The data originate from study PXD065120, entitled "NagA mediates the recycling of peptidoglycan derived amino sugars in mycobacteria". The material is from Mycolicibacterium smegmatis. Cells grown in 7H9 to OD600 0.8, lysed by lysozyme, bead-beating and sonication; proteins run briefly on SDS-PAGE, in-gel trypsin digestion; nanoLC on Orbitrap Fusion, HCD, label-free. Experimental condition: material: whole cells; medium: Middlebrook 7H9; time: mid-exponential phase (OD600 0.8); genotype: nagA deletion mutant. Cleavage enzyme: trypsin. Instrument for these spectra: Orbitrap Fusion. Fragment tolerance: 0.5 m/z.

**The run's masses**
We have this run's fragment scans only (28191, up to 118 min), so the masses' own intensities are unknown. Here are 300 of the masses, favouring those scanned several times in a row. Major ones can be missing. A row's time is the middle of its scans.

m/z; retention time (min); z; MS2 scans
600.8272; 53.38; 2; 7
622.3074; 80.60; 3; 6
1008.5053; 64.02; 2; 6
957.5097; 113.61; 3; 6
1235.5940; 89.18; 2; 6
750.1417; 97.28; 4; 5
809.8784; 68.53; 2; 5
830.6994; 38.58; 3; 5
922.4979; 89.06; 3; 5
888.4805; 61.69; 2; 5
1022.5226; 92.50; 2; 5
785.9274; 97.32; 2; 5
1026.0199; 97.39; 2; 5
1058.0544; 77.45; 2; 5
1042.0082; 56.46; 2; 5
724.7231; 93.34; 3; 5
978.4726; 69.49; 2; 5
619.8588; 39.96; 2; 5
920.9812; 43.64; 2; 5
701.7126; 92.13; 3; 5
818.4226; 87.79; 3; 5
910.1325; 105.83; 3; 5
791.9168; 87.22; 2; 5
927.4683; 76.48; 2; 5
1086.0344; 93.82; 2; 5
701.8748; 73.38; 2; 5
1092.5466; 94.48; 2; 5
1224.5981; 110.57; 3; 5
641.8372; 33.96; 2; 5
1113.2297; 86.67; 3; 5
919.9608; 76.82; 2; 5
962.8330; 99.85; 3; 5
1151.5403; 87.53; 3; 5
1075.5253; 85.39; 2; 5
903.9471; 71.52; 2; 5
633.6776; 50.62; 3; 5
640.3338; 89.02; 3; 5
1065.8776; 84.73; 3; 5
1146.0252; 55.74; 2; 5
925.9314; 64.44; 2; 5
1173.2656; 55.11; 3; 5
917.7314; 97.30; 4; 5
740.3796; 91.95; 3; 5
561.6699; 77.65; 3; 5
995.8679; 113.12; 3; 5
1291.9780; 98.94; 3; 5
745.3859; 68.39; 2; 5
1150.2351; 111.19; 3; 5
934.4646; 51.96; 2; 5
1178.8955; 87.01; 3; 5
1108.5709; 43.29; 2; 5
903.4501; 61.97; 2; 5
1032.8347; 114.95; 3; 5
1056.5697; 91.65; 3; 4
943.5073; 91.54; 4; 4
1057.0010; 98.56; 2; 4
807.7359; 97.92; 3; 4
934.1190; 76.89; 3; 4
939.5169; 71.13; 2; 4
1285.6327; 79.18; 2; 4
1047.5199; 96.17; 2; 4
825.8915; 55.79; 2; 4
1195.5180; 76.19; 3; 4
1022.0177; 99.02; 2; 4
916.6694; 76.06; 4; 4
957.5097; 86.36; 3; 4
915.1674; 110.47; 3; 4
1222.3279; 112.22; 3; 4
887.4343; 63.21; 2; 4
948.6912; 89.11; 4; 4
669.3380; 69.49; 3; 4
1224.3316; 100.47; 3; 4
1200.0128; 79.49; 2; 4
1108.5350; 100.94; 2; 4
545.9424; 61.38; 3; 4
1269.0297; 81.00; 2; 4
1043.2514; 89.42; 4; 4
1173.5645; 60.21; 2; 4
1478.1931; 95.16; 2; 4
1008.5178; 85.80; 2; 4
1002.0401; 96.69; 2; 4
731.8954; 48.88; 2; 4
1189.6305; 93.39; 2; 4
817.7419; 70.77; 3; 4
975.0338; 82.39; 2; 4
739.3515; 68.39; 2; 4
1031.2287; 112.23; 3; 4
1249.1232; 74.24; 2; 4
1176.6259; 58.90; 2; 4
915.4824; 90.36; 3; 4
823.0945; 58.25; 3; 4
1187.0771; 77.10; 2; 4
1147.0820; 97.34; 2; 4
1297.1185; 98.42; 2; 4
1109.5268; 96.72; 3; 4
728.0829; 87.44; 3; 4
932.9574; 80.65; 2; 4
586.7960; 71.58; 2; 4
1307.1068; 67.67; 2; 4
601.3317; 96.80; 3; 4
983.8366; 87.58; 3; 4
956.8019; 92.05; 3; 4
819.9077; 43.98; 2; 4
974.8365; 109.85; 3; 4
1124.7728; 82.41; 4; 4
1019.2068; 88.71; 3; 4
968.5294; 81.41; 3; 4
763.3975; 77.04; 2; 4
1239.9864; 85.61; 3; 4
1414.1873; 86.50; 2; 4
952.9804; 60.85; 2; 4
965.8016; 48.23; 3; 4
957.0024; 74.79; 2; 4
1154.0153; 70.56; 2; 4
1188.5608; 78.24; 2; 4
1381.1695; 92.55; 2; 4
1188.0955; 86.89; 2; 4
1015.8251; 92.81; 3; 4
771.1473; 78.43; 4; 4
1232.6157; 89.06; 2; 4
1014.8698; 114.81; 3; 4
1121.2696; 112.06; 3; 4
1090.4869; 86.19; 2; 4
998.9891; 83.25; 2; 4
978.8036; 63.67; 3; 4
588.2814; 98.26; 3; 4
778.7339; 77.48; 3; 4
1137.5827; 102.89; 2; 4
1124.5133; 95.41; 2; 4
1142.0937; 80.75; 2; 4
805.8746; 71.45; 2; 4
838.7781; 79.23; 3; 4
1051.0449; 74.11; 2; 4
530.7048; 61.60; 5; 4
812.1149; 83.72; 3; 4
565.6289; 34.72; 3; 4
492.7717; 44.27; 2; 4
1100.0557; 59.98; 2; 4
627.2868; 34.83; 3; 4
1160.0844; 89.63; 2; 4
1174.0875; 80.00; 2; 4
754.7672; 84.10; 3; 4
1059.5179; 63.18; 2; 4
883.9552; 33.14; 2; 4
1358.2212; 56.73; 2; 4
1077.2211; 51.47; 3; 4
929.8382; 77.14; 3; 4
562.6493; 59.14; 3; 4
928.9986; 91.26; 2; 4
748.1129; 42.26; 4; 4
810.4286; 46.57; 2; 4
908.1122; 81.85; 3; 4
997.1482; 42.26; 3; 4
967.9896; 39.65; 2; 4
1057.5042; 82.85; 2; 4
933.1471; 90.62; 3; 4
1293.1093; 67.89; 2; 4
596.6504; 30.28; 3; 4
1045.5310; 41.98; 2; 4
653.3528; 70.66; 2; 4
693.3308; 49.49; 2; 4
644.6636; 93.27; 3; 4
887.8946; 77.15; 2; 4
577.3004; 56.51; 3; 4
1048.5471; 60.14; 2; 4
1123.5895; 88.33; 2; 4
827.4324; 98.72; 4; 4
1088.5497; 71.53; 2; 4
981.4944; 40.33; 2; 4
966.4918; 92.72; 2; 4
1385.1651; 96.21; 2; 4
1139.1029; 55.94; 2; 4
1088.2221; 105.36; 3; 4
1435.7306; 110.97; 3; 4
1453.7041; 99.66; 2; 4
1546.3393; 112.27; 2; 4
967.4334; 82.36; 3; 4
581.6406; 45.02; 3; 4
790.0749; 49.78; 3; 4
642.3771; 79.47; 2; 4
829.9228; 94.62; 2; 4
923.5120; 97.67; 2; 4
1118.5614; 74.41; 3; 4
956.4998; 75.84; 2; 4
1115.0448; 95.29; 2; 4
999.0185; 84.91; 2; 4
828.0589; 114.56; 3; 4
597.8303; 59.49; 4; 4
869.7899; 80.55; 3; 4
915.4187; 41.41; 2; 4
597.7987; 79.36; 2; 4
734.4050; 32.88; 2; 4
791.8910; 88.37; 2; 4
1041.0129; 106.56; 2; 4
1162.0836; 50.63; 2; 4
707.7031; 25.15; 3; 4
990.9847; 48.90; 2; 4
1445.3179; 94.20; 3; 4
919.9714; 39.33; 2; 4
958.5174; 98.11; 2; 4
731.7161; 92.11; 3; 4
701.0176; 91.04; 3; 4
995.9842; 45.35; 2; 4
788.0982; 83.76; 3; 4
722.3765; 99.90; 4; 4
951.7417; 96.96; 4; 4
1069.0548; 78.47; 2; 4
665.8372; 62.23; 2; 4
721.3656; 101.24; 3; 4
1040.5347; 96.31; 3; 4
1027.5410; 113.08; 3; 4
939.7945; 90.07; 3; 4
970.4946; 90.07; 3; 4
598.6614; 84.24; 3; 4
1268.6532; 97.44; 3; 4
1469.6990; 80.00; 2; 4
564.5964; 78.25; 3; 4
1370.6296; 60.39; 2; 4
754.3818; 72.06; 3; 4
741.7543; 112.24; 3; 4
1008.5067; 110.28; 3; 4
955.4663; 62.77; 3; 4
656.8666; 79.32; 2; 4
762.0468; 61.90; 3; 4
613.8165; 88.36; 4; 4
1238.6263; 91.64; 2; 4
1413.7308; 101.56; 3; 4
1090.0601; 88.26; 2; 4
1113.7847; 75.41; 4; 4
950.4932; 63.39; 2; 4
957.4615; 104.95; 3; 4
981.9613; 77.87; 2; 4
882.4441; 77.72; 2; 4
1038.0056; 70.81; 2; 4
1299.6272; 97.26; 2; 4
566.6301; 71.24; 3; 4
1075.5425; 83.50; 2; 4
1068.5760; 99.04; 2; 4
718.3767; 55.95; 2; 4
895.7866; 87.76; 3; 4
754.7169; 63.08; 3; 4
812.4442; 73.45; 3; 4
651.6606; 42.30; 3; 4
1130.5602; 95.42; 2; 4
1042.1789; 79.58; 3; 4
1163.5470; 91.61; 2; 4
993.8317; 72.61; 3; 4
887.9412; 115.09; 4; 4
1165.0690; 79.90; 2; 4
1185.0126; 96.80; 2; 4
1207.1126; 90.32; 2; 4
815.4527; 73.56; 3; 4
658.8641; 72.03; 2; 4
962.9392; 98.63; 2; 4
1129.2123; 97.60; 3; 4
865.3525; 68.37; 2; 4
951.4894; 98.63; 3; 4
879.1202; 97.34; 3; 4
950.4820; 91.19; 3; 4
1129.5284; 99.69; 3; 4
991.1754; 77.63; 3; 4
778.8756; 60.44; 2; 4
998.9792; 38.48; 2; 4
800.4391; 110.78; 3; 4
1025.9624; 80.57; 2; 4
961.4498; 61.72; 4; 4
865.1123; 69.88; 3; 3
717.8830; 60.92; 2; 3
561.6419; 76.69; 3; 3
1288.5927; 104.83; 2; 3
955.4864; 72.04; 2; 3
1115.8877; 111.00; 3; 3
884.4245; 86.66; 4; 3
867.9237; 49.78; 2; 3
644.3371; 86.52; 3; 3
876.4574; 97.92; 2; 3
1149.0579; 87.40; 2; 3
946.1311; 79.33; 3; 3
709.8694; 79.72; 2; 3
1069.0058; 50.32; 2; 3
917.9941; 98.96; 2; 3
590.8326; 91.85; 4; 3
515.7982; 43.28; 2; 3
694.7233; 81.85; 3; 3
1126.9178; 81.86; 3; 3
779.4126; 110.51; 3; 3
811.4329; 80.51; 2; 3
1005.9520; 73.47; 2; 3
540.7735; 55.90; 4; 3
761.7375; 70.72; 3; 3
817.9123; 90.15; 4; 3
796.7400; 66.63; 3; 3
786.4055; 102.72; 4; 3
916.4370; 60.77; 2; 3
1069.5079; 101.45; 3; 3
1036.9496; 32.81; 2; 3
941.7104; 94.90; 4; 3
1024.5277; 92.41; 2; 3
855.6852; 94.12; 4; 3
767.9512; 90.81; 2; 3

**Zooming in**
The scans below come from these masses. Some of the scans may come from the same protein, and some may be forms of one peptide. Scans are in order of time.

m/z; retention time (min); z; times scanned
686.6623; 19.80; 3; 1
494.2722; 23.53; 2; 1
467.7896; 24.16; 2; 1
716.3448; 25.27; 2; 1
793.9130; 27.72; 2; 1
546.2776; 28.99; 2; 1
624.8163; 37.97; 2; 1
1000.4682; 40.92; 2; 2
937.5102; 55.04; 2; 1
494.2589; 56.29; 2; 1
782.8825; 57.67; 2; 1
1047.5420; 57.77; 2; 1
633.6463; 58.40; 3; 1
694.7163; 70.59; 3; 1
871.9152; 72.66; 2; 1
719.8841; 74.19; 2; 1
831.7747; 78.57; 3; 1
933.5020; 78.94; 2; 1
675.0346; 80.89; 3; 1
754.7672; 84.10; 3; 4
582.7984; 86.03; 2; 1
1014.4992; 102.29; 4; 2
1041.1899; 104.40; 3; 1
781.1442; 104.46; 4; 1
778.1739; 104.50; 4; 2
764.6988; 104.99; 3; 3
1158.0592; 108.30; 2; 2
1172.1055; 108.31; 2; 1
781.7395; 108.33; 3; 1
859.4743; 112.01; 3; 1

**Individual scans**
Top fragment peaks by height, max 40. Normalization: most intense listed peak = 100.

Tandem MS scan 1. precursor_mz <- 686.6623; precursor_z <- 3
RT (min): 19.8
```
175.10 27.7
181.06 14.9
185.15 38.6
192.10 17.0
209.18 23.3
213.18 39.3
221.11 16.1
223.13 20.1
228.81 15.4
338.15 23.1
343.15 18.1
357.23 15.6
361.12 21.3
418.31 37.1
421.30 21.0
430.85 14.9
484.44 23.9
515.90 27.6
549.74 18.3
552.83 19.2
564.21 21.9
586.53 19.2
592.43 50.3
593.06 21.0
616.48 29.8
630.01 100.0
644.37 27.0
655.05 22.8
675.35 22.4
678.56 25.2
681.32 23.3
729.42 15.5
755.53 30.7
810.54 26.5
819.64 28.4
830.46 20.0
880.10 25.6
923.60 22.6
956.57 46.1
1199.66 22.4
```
Matches: {"LVAHESYPGHHTEHC[Carbamidomethyl]RK": 0.99}
Matched peaks: 185.15 = a2 | 213.18 = b2 | 421.30 = b4 | 484.44 = y7++ | 552.83 = y8++ | 592.43 = y14+++ | 630.01 = y10++ | 729.42 = y5 | 810.54 = y13-H2O++ | 819.64 = y13++ | 830.46 = y6 | 923.60 = y15++ | 956.57 = b16++

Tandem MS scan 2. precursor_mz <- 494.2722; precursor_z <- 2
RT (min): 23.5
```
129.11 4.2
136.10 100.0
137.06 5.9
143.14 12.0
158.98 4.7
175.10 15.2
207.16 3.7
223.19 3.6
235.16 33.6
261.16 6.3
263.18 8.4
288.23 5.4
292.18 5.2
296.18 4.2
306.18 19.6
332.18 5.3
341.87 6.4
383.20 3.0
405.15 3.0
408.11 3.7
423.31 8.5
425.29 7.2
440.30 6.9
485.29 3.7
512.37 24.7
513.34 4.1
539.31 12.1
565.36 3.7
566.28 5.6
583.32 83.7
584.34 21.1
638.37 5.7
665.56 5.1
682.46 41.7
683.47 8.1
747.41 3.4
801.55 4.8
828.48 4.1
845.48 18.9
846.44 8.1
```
Matches: {"AAYVASHLR": 0.99}
Matched peaks: 136.10 = immonium Y | 143.14 = b2 | 175.10 = y1 | 292.18 = y5++ | 306.18 = b3 | 405.15 = b4 | 423.31 = y7++ | 425.29 = y3 | 485.29 = precursor-H2O++ | 512.37 = y4 | 513.34 = y4 isotope | 565.36 = y5-H2O | 566.28 = y5-NH3 | 583.32 = y5 | 584.34 = y5 isotope | 682.46 = y6 | 683.47 = y6 isotope | 828.48 = y7-NH3 | 845.48 = y7 | 846.44 = y7 isotope

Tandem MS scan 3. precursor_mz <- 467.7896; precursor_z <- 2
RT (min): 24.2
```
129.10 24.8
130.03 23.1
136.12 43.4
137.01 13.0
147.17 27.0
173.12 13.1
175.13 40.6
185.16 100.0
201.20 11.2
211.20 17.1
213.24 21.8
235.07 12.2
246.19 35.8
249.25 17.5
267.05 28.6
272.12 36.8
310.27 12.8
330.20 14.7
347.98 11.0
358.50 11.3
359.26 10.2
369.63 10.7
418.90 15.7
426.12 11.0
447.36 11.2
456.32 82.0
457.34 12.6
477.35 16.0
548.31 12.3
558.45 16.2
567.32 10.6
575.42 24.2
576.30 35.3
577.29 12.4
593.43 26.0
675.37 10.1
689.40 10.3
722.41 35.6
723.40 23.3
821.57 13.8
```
Matches: {"LVEHPLVK": 0.99}
Matched peaks: 129.10 = y1-H2O | 147.17 = y1 | 185.16 = a2 | 213.24 = b2 | 246.19 = y2 | 359.26 = y3 | 456.32 = y4 | 457.34 = y4 isotope | 548.31 = a5 | 575.42 = y5-H2O | 576.30 = b5 | 577.29 = b5 isotope | 593.43 = y5 | 689.40 = b6 | 722.41 = y6 | 821.57 = y7

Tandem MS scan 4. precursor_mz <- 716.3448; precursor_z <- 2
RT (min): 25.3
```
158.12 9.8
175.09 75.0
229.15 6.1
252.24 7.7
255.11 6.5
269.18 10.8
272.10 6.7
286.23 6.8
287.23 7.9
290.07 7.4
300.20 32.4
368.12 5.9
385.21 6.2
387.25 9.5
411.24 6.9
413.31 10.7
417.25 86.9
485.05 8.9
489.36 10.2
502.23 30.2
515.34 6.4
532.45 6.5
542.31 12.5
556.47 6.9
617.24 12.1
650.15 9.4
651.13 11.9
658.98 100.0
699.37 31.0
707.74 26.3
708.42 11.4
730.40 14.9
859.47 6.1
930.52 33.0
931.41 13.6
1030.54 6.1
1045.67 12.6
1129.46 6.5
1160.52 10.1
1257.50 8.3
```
Matches: {"DRDDAELQSVQR": 0.99}
Matched peaks: 158.12 = y1-NH3 | 175.09 = y1 | 255.11 = b2-NH3 | 272.10 = b2 | 286.23 = y2-NH3 | 385.21 = y3-NH3 | 387.25 = b3 | 485.05 = b4-NH3 | 489.36 = y4 | 502.23 = b4 | 617.24 = y5 | 658.98 = y11++ | 730.40 = y6 | 859.47 = y7 | 930.52 = y8 | 931.41 = y8 isotope | 1030.54 = b9 | 1045.67 = y9 | 1129.46 = b10 | 1160.52 = y10 | 1257.50 = b11

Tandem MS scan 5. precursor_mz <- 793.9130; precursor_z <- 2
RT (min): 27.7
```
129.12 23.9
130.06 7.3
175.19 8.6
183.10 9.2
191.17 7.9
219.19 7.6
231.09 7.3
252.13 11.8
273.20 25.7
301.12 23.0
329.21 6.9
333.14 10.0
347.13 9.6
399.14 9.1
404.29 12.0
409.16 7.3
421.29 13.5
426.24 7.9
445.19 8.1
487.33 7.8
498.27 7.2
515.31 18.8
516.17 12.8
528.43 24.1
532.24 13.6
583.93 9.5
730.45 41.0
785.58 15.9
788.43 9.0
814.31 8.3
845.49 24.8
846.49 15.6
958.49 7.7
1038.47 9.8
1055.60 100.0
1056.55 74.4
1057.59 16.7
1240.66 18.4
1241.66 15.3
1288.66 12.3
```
Matches: {"KAFGQPIGSFQHNR": 0.99}
Matched peaks: 175.19 = y1 | 183.10 = b2-NH3 | 329.21 = b3-H2O | 347.13 = b3 | 404.29 = b4 | 409.16 = y3-NH3 | 426.24 = y3 | 515.31 = b5-NH3 | 528.43 = y9++ | 532.24 = b5 | 788.43 = y6 | 845.49 = y7 | 846.49 = y7 isotope | 958.49 = y8 | 1038.47 = y9-NH3 | 1055.60 = y9 | 1056.55 = y9 isotope | 1240.66 = y11 | 1241.66 = y11 isotope

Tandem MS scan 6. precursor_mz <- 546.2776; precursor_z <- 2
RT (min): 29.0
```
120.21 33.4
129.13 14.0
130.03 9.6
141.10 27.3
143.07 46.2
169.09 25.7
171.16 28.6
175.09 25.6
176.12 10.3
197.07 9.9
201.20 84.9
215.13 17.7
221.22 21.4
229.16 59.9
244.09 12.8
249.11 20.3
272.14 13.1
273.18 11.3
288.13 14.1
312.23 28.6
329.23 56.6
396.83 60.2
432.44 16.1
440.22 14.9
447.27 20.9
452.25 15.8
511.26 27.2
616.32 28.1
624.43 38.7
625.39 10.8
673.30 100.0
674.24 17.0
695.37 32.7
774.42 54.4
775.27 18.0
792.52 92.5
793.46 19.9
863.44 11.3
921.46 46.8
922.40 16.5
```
Matches: {"AVFTGGTEPGR": 0.99}
Matched peaks: 120.21 = immonium F | 143.07 = a2 | 171.16 = b2 | 175.09 = y1 | 215.13 = y2-NH3 | 312.23 = y3-NH3 | 329.23 = y3 | 440.22 = y4-H2O | 452.25 = y9-H2O++ | 616.32 = y6 | 673.30 = y7 | 674.24 = y7 isotope | 774.42 = y8 | 775.27 = y8 isotope | 921.46 = y9 | 922.40 = y9 isotope

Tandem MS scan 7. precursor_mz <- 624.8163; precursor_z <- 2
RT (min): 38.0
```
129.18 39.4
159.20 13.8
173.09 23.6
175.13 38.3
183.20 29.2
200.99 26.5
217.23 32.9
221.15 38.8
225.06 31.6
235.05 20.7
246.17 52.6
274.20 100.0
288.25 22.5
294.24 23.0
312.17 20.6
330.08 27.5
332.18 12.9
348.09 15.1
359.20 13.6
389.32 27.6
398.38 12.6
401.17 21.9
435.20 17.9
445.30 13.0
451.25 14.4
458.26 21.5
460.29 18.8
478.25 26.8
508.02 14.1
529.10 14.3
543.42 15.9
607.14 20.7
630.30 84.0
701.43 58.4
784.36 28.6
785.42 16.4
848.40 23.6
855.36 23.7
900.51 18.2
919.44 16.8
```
Matches: {"ISEAM[Oxidation]AGLADVR": 0.99}
Matched peaks: 173.09 = a2 | 175.13 = y1 | 200.99 = b2 | 274.20 = y2 | 312.17 = b3-H2O | 330.08 = b3 | 389.32 = y3 | 401.17 = b4 | 460.29 = y4 | 630.30 = y6 | 701.43 = y7 | 848.40 = y8 | 919.44 = y9

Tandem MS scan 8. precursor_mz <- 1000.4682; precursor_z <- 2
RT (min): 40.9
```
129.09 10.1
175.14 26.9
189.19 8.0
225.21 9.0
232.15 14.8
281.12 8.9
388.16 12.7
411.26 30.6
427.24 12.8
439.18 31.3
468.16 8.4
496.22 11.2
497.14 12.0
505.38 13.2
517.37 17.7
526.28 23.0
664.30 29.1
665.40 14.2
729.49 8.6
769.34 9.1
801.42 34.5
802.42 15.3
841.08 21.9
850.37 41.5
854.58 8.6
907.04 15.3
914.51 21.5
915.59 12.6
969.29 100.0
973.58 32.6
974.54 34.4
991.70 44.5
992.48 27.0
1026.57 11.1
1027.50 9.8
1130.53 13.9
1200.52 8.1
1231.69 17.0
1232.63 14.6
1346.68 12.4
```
Matches: {"MGLHSQDTSELHFENVR": 0.99}
Matched peaks: 175.14 = y1 | 189.19 = b2 | 388.16 = y3 | 411.26 = a4 | 439.18 = b4 | 517.37 = y4 | 526.28 = b5 | 664.30 = y5 | 665.40 = y5 isotope | 769.34 = b7 | 801.42 = y6 | 802.42 = y6 isotope | 841.08 = y14-H2O++ | 850.37 = y14++ | 914.51 = y7 | 915.59 = y7 isotope | 991.70 = precursor-H2O++ | 1026.57 = y8-NH3 | 1130.53 = y9 | 1231.69 = y10 | 1232.63 = y10 isotope | 1346.68 = y11

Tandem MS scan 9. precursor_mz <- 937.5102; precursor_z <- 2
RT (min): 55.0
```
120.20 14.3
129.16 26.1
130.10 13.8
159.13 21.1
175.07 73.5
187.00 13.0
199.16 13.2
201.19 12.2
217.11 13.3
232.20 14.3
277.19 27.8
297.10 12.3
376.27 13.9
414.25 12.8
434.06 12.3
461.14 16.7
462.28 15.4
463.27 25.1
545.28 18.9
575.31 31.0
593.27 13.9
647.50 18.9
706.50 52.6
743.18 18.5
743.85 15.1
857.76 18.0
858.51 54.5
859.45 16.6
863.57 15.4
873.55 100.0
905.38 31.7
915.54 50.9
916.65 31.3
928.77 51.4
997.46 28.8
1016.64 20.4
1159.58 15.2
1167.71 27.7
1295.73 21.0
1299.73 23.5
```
Matches: {"SVFEVQAVRPGETVTVR": 0.90}
Matched peaks: 120.20 = immonium F | 159.13 = a2 | 175.07 = y1 | 187.00 = b2 | 463.27 = b4 | 545.28 = b5-NH3 | 575.31 = y5 | 706.50 = y13++ | 858.51 = y8 | 859.45 = y8 isotope | 928.77 = precursor-H2O++ | 1016.64 = b9 | 1167.71 = y11-NH3 | 1295.73 = y12-NH3 | 1299.73 = b12

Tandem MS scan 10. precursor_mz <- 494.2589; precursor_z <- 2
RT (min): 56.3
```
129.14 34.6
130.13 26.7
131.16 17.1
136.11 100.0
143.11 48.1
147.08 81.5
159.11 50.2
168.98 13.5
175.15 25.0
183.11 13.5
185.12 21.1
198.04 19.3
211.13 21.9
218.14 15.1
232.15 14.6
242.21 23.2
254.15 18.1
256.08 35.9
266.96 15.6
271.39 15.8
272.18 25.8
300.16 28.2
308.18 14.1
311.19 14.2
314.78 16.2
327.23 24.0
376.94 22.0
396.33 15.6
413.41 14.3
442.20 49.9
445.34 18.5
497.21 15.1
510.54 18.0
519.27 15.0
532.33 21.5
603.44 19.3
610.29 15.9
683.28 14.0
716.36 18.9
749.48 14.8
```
Matches: {"AALADLQSAAG": 0.99}
Matched peaks: 129.14 = y2-H2O | 143.11 = b2 | 147.08 = y2 | 218.14 = y3 | 256.08 = b3 | 327.23 = b4 | 442.20 = b5 | 683.28 = b7

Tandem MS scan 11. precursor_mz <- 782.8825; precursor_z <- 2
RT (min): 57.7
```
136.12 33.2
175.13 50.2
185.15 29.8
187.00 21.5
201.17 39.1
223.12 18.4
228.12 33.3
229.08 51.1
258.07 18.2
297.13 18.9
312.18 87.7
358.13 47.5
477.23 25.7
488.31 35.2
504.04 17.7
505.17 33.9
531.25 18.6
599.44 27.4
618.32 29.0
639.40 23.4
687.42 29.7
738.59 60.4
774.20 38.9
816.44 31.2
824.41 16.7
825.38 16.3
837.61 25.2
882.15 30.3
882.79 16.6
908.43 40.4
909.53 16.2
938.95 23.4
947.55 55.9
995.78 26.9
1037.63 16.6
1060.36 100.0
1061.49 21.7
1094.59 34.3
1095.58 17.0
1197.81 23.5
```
Matches: {"GFYHLMTNLPSER": 0.99}
Matched peaks: 136.12 = immonium Y | 175.13 = y1 | 187.00 = b2-H2O | 358.13 = y6++ | 477.23 = a4 | 488.31 = y4 | 505.17 = b4 | 599.44 = y10++ | 618.32 = b5 | 774.20 = precursor-H2O++ | 816.44 = y7 | 947.55 = y8 | 1060.36 = y9 | 1061.49 = y9 isotope | 1197.81 = y10

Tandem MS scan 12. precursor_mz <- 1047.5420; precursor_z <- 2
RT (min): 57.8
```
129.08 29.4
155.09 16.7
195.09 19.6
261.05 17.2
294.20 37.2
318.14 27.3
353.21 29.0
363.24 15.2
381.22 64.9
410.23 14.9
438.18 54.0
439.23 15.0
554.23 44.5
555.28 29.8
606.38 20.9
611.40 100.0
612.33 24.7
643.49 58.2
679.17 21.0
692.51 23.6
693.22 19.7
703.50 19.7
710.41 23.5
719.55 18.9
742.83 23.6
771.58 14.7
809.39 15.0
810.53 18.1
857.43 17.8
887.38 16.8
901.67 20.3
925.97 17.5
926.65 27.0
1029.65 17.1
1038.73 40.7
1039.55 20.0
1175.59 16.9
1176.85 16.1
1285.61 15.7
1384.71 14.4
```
Matches: {"SGVHGPALSLHNDVVGPYFK": 0.99}
Matched peaks: 129.08 = y1-H2O | 294.20 = y2 | 353.21 = a4 | 363.24 = b4-H2O | 381.22 = b4 | 410.23 = a5 | 438.18 = b5 | 554.23 = y4 | 606.38 = b7 | 611.40 = y5 | 612.33 = y5 isotope | 643.49 = b13++ | 692.51 = y6-H2O | 693.22 = b14++ or y6-NH3 | 710.41 = y6 | 719.55 = b8 | 809.39 = y7 | 857.43 = y16++ | 925.97 = y17++ | 1038.73 = precursor-H2O++ | 1175.59 = y10 | 1285.61 = b13 | 1384.71 = b14

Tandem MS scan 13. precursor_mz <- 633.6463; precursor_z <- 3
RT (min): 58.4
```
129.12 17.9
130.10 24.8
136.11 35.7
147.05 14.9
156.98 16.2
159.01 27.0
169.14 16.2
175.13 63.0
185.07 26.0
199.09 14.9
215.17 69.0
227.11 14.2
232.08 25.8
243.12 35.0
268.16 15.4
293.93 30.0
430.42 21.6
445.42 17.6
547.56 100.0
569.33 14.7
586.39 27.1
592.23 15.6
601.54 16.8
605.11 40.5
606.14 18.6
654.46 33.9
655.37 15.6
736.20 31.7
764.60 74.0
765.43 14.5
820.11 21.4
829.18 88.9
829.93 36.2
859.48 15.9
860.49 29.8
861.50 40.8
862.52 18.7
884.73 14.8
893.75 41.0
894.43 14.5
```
Matches: {"IEEGYVDSFTGDAALRR": 0.99}
Matched peaks: 136.11 = immonium Y | 175.13 = y1 | 215.17 = a2 | 243.12 = b2 | 293.93 = y5++ | 430.42 = y8++ | 547.56 = y10++ | 569.33 = y5-NH3 | 586.39 = y5 | 592.23 = b5 | 605.11 = y11++ | 654.46 = y12++ | 736.20 = y13++ | 764.60 = y14++ | 820.11 = y15-H2O++ | 829.18 = y15++ | 859.48 = y8 | 893.75 = y16++

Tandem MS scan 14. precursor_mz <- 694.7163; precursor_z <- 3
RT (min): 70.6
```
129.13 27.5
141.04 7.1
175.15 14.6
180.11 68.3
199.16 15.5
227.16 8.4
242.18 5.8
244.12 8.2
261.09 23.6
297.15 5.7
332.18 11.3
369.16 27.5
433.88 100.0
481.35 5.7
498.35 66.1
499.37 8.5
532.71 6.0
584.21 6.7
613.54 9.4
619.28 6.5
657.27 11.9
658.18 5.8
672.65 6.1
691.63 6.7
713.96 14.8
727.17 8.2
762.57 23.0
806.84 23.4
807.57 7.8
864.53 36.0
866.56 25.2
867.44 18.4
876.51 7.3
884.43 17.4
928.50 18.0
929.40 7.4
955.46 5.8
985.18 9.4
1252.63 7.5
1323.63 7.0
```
Matches: {"LLKDWLDARPAEVGLTER": 0.99}
Matched peaks: 175.15 = y1 | 199.16 = a2 | 227.16 = b2 | 433.88 = b7-H2O++ | 613.54 = y16-H2O+++ | 619.28 = y16+++ | 713.96 = y13++ | 806.84 = y14++ | 864.53 = y15++ | 866.56 = b7-H2O | 884.43 = b7 | 928.50 = y16++ | 955.46 = b8 | 985.18 = y17++

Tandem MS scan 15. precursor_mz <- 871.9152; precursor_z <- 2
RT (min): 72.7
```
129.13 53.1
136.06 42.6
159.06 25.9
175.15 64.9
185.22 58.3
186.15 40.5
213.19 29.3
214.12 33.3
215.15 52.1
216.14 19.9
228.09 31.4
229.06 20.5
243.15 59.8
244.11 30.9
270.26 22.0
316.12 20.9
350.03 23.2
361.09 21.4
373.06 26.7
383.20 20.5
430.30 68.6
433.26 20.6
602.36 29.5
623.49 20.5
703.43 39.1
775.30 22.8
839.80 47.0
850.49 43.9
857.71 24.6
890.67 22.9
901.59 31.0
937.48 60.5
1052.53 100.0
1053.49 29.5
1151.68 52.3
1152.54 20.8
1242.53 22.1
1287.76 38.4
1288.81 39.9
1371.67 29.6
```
Compared with scan 13, the neutral mass is about 156.10 Da lighter. The peaks in common include that scan's b2 and y1. Moved by the same mass: that scan's y5 to 430.30 (y4 here), y8 to 703.43 (y7 here).
Matches: {"IEEGYVDSFTGDAALR": 0.99}
Matched peaks: 136.06 = immonium Y | 175.15 = y1 | 215.15 = a2 | 243.15 = b2 | 270.26 = y2-H2O | 430.30 = y4 | 602.36 = y6 | 703.43 = y7 | 850.49 = y8 | 937.48 = y9 | 1052.53 = y10 | 1053.49 = y10 isotope | 1151.68 = y11 | 1152.54 = y11 isotope | 1371.67 = y13

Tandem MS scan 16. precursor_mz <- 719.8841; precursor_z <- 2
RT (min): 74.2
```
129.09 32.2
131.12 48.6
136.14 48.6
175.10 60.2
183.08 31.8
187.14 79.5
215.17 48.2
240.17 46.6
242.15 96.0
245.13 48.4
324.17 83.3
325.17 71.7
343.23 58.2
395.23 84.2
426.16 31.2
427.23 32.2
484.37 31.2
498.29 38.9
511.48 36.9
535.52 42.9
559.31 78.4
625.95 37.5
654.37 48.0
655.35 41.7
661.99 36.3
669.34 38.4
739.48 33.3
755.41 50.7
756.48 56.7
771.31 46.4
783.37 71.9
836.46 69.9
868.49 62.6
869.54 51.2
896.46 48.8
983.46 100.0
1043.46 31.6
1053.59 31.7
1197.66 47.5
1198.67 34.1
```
Matches: {"IQTIFGGTTEIMK": 0.90}
Matched peaks: 129.09 = y1-H2O | 242.15 = b2 | 343.23 = b3 | 836.46 = y8 | 983.46 = y9 | 1197.66 = y11 | 1198.67 = y11 isotope

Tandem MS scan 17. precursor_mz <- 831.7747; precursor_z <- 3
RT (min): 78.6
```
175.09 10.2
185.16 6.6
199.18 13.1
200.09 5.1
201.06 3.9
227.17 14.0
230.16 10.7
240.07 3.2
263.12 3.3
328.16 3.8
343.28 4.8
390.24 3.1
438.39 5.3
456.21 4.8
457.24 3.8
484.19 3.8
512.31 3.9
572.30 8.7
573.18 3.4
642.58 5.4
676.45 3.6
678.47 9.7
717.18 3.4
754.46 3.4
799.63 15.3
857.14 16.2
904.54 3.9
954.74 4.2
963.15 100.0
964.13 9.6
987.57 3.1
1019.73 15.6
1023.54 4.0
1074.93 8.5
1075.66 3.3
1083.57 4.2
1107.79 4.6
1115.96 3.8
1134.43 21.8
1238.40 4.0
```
Matches: {"LLTQIPDDLEPDRAAYVASHLR": 0.99}
Matched peaks: 175.09 = y1 | 199.18 = a2 | 227.17 = b2 | 328.16 = b3 | 438.39 = b4-H2O | 456.21 = b4 | 512.31 = y4 | 572.30 = y10++ | 642.58 = y17+++ | 678.47 = y12++ | 799.63 = y14++ | 857.14 = y15++ | 963.15 = y17++ | 987.57 = y9 | 1019.73 = y18++ | 1074.93 = y19-H2O++ or y19-NH3++ | 1083.57 = y19++ | 1134.43 = y20++

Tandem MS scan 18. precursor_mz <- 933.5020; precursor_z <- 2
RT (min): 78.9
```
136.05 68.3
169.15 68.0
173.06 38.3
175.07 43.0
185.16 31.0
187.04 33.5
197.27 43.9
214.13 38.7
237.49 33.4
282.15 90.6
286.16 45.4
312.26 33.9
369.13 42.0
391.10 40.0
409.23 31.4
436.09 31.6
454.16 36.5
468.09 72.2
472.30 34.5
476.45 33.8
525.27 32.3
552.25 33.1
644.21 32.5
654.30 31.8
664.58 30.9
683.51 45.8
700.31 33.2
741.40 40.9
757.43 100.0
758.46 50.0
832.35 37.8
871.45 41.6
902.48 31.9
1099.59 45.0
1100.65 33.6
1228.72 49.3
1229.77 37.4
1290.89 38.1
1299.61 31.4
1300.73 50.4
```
Matches: {"IGDPALAETQLGPVISER": 0.99}
Matched peaks: 175.07 = y1 | 286.16 = b3 | 391.10 = y3 | 454.16 = b5 | 700.31 = y6 | 757.43 = y7 | 758.46 = y7 isotope | 1099.59 = y10 | 1100.65 = y10 isotope | 1228.72 = y11 | 1229.77 = y11 isotope | 1299.61 = y12

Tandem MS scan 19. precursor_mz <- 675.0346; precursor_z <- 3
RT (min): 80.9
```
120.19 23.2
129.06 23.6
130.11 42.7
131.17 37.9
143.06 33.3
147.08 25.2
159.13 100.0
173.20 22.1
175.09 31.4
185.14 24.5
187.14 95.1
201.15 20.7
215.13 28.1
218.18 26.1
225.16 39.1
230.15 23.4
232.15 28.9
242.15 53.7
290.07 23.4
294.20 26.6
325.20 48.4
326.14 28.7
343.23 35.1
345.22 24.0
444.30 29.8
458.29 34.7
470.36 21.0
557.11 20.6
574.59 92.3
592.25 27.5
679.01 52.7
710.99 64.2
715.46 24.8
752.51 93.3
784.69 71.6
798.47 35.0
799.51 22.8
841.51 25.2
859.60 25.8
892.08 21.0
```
Matches: {"IQTIFGGTTEIM[Oxidation]KEIIGR": 0.99}
Matched peaks: 120.19 = immonium F | 173.20 = y3++ | 175.09 = y1 | 215.13 = y2-NH3 | 225.16 = b2-NH3 | 230.15 = y4++ | 232.15 = y2 | 242.15 = b2 | 294.20 = y5++ | 325.20 = b3-H2O | 343.23 = b3 | 345.22 = y3 | 458.29 = y4 | 710.99 = y13++ | 715.46 = y6 | 784.69 = y14++

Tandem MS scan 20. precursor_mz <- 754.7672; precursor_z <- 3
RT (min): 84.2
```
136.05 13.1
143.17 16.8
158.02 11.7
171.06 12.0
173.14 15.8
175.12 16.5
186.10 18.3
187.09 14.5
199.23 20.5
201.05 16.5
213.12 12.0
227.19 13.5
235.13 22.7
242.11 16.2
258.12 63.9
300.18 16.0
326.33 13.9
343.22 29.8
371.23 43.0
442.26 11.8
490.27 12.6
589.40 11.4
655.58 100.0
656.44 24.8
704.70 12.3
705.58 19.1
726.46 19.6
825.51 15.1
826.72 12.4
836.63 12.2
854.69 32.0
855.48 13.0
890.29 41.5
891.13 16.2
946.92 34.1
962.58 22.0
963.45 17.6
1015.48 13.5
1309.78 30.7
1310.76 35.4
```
Matches: {"SGLIIAGLEVPHLHVHVFPAR": 0.99}
Matched peaks: 175.12 = y1 | 258.12 = b3 | 343.22 = y3 | 371.23 = b4 | 490.27 = y4 | 589.40 = y5 | 655.58 = y11++ | 726.46 = y6 | 825.51 = y7 | 854.69 = y15++ | 890.29 = y16++ | 946.92 = y17++ | 962.58 = y8 | 1309.78 = y11

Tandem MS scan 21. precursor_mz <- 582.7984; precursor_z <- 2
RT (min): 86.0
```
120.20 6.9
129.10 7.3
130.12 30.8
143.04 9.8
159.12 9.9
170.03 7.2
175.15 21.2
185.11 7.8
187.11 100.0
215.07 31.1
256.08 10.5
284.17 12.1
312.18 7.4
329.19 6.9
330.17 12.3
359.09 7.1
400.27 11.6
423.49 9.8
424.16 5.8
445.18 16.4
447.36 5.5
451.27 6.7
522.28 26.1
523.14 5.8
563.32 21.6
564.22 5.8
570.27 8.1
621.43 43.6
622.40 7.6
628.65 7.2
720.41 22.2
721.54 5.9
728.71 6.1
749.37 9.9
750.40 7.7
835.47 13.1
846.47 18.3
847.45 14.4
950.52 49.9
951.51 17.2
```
Matches: {"DVDDVVAYLR": 0.99}
Matched peaks: 175.15 = y1 | 187.11 = a2 | 215.07 = b2 | 312.18 = b3-H2O | 330.17 = b3 | 445.18 = b4 | 451.27 = y3 | 522.28 = y4 | 523.14 = y4 isotope | 621.43 = y5 | 622.40 = y5 isotope | 720.41 = y6 | 721.54 = y6 isotope | 835.47 = y7 | 950.52 = y8 | 951.51 = y8 isotope

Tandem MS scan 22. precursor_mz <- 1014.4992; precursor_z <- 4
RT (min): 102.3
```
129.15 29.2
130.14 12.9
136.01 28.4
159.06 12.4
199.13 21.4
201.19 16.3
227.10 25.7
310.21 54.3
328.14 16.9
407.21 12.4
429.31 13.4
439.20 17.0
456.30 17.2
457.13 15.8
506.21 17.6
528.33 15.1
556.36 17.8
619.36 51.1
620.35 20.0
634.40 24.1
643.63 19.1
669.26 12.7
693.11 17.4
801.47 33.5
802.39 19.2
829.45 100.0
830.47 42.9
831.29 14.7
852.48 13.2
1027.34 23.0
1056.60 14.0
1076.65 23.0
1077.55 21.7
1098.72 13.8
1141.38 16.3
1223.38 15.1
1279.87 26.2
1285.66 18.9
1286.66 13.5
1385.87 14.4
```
Matches: {"VRAEYPLPETEVINYEVVTDKPWSGFNYYLGDYK": 0.90}
Matched peaks: 136.01 = immonium Y | 159.06 = immonium W | 310.21 = y2 | 407.21 = y3-H2O | 439.20 = b4-NH3 | 456.30 = b4 | 528.33 = b9++ | 619.36 = b5 | 620.35 = b5 isotope | 643.63 = b11++ | 693.11 = b12++ | 801.47 = a7 | 829.45 = b7 | 830.47 = b7 isotope | 1027.34 = y17++ | 1076.65 = y18++ | 1141.38 = y19++ | 1279.87 = y21++ | 1285.66 = b11 | 1286.66 = b11 isotope | 1385.87 = y23++

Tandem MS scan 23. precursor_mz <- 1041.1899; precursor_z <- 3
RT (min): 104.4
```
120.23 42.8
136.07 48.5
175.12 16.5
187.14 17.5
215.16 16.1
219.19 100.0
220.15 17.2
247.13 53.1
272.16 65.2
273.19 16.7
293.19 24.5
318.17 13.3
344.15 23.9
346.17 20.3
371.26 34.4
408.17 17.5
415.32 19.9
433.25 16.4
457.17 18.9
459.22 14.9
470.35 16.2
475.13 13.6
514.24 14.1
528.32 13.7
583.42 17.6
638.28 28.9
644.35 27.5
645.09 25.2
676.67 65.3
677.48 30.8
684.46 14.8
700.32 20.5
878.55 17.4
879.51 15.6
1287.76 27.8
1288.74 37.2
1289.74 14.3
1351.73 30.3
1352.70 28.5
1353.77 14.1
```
Matches: {"FVYEDDDIVAFLTIEPM[Oxidation]TQGHTLVVPR": 0.90}
Matched peaks: 120.23 = immonium F | 136.07 = immonium Y | 175.12 = y1 | 219.19 = a2 | 247.13 = b2 | 272.16 = y2 | 371.26 = y3 | 470.35 = y4 | 583.42 = y5 | 684.46 = y6 | 878.55 = y8 | 1351.73 = y12 | 1352.70 = y12 isotope

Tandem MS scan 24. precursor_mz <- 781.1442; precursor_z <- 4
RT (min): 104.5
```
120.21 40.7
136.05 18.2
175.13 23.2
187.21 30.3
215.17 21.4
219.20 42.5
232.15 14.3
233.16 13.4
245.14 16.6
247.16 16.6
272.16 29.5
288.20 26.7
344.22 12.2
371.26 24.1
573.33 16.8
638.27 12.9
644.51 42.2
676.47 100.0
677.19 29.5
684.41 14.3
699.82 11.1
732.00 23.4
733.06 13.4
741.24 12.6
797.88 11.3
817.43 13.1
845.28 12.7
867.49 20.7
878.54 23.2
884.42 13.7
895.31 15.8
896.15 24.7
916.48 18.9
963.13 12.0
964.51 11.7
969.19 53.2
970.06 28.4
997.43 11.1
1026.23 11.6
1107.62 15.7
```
Same neutral mass as scan 23, at another charge and at about the same time. The peaks in common include that scan's b2, y1, y2, y3, y6 and y8.
Matches: {"FVYEDDDIVAFLTIEPM[Oxidation]TQGHTLVVPR": 0.90}
Matched peaks: 120.21 = immonium F | 136.05 = immonium Y | 175.13 = y1 | 219.20 = a2 | 247.16 = b2 | 272.16 = y2 | 371.26 = y3 | 676.47 = y12++ or y18+++ | 684.41 = y6 | 732.00 = y13-H2O++ | 797.88 = y14++ | 878.54 = y8 | 884.42 = b7 | 969.19 = y17-H2O++ | 997.43 = b8 | 1107.62 = y10

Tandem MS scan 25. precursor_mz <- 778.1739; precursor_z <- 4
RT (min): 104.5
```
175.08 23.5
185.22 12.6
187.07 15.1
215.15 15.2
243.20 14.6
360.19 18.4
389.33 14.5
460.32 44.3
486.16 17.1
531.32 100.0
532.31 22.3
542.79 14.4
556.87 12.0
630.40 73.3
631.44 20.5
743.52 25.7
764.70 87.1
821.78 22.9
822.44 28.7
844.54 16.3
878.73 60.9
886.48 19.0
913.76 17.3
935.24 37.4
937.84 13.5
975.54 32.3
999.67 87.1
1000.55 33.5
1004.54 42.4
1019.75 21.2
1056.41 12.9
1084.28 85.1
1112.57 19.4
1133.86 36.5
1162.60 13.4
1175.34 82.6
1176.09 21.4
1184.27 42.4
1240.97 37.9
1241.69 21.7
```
Matches: {"VSLGERDELIELLDSRPDEVTLVAALTR": 0.99}
Matched peaks: 175.08 = y1 | 187.07 = b2 | 389.33 = y3 | 460.32 = y4 | 486.16 = b5 | 531.32 = y5 | 532.31 = y5 isotope | 556.87 = b10++ | 630.40 = y6 | 631.44 = y6 isotope | 743.52 = y7 | 764.70 = y14++ | 844.54 = y8 | 878.73 = y16++ | 886.48 = b8 | 913.76 = b16++ | 935.24 = y17++ | 937.84 = y25+++ | 975.54 = y26+++ | 999.67 = y18++ | 1004.54 = y27+++ | 1019.75 = b18++ | 1056.41 = y19++ | 1084.28 = b19++ | 1112.57 = b10 | 1133.86 = b20++ | 1175.34 = b21-H2O++ | 1184.27 = b21++ | 1240.97 = b22++ | 1241.69 = b11

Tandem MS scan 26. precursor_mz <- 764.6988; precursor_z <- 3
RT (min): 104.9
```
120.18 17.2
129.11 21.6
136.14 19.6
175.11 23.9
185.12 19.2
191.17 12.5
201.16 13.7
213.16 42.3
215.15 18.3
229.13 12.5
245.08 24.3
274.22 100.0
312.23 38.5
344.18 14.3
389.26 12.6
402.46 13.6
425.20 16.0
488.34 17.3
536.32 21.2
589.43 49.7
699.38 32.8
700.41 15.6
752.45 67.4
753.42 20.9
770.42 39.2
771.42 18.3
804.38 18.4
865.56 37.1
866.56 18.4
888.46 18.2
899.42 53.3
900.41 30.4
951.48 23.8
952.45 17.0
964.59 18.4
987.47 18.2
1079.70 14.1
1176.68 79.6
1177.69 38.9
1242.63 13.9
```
Matches: {"KFAGEDVGFVDEVEAYFDVR": 0.99}
Matched peaks: 120.18 = immonium F | 136.14 = immonium Y | 175.11 = y1 | 274.22 = y2 | 389.26 = y3 | 536.32 = y4 | 699.38 = y5 | 700.41 = y5 isotope | 770.42 = y6 | 771.42 = y6 isotope | 804.38 = b8 | 899.42 = y7 | 900.41 = y7 isotope | 951.48 = b9 | 964.59 = y17-H2O++ | 1242.63 = y10

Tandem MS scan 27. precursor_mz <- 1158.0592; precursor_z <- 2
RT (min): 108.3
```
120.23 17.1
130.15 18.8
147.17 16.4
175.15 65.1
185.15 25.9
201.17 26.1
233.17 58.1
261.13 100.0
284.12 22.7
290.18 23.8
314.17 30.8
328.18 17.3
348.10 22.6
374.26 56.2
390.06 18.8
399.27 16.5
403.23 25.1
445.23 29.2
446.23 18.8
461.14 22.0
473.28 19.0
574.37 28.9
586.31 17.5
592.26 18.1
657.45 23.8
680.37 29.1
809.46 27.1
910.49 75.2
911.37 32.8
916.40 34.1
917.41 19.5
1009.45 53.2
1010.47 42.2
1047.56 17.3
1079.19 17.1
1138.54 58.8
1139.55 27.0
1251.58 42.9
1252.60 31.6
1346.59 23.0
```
Matches: {"FLLAEMETELEVTENYIDR": 0.99}
Matched peaks: 175.15 = y1 | 233.17 = a2 | 261.13 = b2 | 290.18 = y2 | 374.26 = b3 | 403.23 = y3 | 445.23 = b4 | 574.37 = b5 | 680.37 = y5 | 809.46 = y6 | 910.49 = y7 | 911.37 = y7 isotope | 1009.45 = y8 | 1010.47 = y8 isotope | 1138.54 = y9 | 1139.55 = y9 isotope | 1251.58 = y10 | 1252.60 = y10 isotope

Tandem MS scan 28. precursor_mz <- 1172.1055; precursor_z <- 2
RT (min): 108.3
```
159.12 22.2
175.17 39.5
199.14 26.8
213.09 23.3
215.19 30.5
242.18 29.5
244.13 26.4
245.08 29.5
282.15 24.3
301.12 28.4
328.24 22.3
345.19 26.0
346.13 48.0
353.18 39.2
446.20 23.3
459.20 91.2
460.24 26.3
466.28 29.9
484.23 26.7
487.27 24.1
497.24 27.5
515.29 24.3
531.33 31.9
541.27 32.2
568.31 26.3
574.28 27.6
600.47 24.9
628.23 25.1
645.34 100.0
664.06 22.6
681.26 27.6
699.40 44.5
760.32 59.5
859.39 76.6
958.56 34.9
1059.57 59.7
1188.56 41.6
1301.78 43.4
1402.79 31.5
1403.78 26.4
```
Matches: {"LTDQGLALETIETVVDADIGNR": 0.99}
Matched peaks: 175.17 = y1 | 215.19 = b2 | 328.24 = y3-H2O | 346.13 = y3 | 459.20 = y4 | 460.24 = y4 isotope | 487.27 = a5 | 497.24 = b5-H2O | 515.29 = b5 | 574.28 = y5 | 600.47 = a6 | 628.23 = b6 or y6-NH3 | 645.34 = y6 | 681.26 = b7-H2O | 699.40 = b7 | 760.32 = y7 | 859.39 = y8 | 958.56 = y9 | 1059.57 = y10 | 1188.56 = y11 | 1301.78 = y12 | 1402.79 = y13 | 1403.78 = y13 isotope

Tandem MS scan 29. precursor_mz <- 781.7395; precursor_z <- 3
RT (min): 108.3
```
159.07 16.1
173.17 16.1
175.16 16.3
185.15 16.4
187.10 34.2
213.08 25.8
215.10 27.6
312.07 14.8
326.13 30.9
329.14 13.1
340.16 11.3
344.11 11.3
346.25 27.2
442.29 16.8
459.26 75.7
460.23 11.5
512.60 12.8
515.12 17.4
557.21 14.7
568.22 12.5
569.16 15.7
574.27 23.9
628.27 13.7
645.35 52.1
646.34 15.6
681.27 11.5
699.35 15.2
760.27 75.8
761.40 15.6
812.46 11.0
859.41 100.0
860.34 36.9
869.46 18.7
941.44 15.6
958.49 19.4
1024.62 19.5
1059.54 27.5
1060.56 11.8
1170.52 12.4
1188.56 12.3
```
Same neutral mass as scan 28, in a different charge state and at about the same time. The peaks in common include that scan's y4, y5, y6, y7, y8, y9, y10 and y11.
Matches: {"LTDQGLALETIETVVDADIGNR": 0.99}
Matched peaks: 175.16 = y1 | 187.10 = a2 | 215.10 = b2 | 312.07 = b3-H2O | 329.14 = y3-NH3 | 346.25 = y3 | 442.29 = y4-NH3 | 459.26 = y4 | 460.23 = y4 isotope | 515.12 = b5 | 557.21 = y5-NH3 | 574.27 = y5 | 628.27 = b6 | 645.35 = y6 | 646.34 = y6 isotope | 681.27 = b7-H2O | 699.35 = b7 | 760.27 = y7 | 761.40 = y7 isotope | 812.46 = b8 | 859.41 = y8 | 860.34 = y8 isotope | 941.44 = b9 | 958.49 = y9 | 1024.62 = b10-H2O | 1059.54 = y10 | 1060.56 = y10 isotope | 1170.52 = y11-H2O | 1188.56 = y11

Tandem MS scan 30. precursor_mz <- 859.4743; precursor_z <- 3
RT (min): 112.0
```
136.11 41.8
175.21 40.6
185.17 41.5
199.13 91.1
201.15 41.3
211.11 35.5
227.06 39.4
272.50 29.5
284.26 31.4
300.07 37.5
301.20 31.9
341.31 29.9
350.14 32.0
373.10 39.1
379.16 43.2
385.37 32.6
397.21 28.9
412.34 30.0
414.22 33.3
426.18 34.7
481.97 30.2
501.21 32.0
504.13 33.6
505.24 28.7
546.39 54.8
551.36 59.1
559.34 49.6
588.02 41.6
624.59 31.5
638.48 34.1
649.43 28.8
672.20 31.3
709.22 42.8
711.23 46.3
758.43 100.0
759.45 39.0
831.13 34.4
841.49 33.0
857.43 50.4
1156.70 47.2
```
Matches: {"LIVQSTIYQQFVDALVAQAEAIR": 0.90}
Matched peaks: 136.11 = immonium Y | 175.21 = y1 | 199.13 = a2 | 227.06 = b2 | 341.31 = y3-H2O | 559.34 = y5 | 711.23 = b12++ | 758.43 = y7 | 759.45 = y7 isotope | 857.43 = y8 | 1156.70 = y11

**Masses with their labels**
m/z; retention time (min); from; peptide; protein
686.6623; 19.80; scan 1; LVAHESYPGHHTEHC[Carbamidomethyl]RK; CalR9 protein (I7GDS5)
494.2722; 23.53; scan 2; AAYVASHLR; CalR9 protein (I7GDS5)
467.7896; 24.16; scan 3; LVEHPLVK; Aldehyde Dehydrogenase (I7FVX0)
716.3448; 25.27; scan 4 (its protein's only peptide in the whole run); DRDDAELQSVQR; Zinc finger CGNR domain-containing protein (A0QSM5) (rests on one peptide)
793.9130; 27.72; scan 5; KAFGQPIGSFQHNR; Acyl-[acyl-carrier-protein] dehydrogenase MbtN (I7GDP0)
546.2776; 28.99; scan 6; AVFTGGTEPGR; Aldehyde Dehydrogenase (I7FVX0)
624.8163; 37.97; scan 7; ISEAM[Oxidation]AGLADVR; CalR9 protein (I7GDS5)
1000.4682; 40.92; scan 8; MGLHSQDTSELHFENVR; Acyl-[acyl-carrier-protein] dehydrogenase MbtN (I7GDP0)
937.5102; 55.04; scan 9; SVFEVQAVRPGETVTVR; SEC-C motif domain protein (I7FFT2)
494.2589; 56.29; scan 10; AALADLQSAAG; HIT family protein (A0R4K9)
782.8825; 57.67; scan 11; GFYHLMTNLPSER; Acyl-[acyl-carrier-protein] dehydrogenase MbtN (I7GDP0)
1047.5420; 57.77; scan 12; SGVHGPALSLHNDVVGPYFK; Acyl-[acyl-carrier-protein] dehydrogenase MbtN (I7GDP0)
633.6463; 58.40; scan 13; IEEGYVDSFTGDAALRR; CalR9 protein (I7GDS5)
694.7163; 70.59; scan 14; LLKDWLDARPAEVGLTER; CalR9 protein (I7GDS5)
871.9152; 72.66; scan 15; IEEGYVDSFTGDAALR; CalR9 protein (I7GDS5)
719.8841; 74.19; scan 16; IQTIFGGTTEIMK; Acyl-[acyl-carrier-protein] dehydrogenase MbtN (I7GDP0)
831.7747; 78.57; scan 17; LLTQIPDDLEPDRAAYVASHLR; CalR9 protein (I7GDS5)
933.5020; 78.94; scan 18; IGDPALAETQLGPVISER; Aldehyde Dehydrogenase (I7FVX0)
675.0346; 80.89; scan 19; IQTIFGGTTEIM[Oxidation]KEIIGR; Acyl-[acyl-carrier-protein] dehydrogenase MbtN (I7GDP0)
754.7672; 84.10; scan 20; SGLIIAGLEVPHLHVHVFPAR; HIT family protein (A0R4K9)
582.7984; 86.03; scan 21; DVDDVVAYLR; CalR9 protein (I7GDS5)
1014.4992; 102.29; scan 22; VRAEYPLPETEVINYEVVTDKPWSGFNYYLGDYK; CalR9 protein (I7GDS5)
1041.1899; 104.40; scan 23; FVYEDDDIVAFLTIEPM[Oxidation]TQGHTLVVPR; HIT family protein (A0R4K9)
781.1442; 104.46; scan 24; FVYEDDDIVAFLTIEPM[Oxidation]TQGHTLVVPR; HIT family protein (A0R4K9)
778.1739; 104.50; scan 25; VSLGERDELIELLDSRPDEVTLVAALTR; SEC-C motif domain protein (I7FFT2)
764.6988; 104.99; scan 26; KFAGEDVGFVDEVEAYFDVR; CalR9 protein (I7GDS5)
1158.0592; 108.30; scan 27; FLLAEMETELEVTENYIDR; Acyl-[acyl-carrier-protein] dehydrogenase MbtN (I7GDP0)
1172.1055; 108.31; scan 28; LTDQGLALETIETVVDADIGNR; SEC-C motif domain protein (I7FFT2)
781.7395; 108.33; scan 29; LTDQGLALETIETVVDADIGNR; SEC-C motif domain protein (I7FFT2)
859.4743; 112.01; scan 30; LIVQSTIYQQFVDALVAQAEAIR; Aldehyde Dehydrogenase (I7FVX0)

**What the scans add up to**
- Scans 1, 2, 7, 13, 14, 15, 17, 21, 22 and 26: 10 peptides of CalR9 protein (MSMEI_5112, I7GDS5). These scans cover residues 111-127, 147-168, 176-195, 254-287, 306-322, 387-398, 411-420 and 455-472 of its 496 residues.
- Scans 3, 6, 18 and 30: 4 peptides of Aldehyde Dehydrogenase (MSMEI_6692, I7FVX0). These scans cover residues 218-225, 227-237 and 293-333 of its 500 residues.
- Scans 5, 8, 11, 12, 16, 19 and 27: 7 peptides of Acyl-[acyl-carrier-protein] dehydrogenase MbtN (MSMEI_5062, I7GDP0). These scans cover residues 81-100, 203-219, 232-244, 270-302 and 359-376 of its 380 residues.
- Scans 9, 25, 28 and 29: 3 peptides of SEC-C motif domain protein (MSMEI_1247, I7FFT2). These scans cover residues 157-178, 529-545 and 590-617 of its 801 residues.
- Scans 10, 20, 23 and 24: 3 peptides of HIT family protein (MSMEG_5871, A0R4K9). These scans cover residues 21-47, 84-104 and 132-142 of its 142 residues.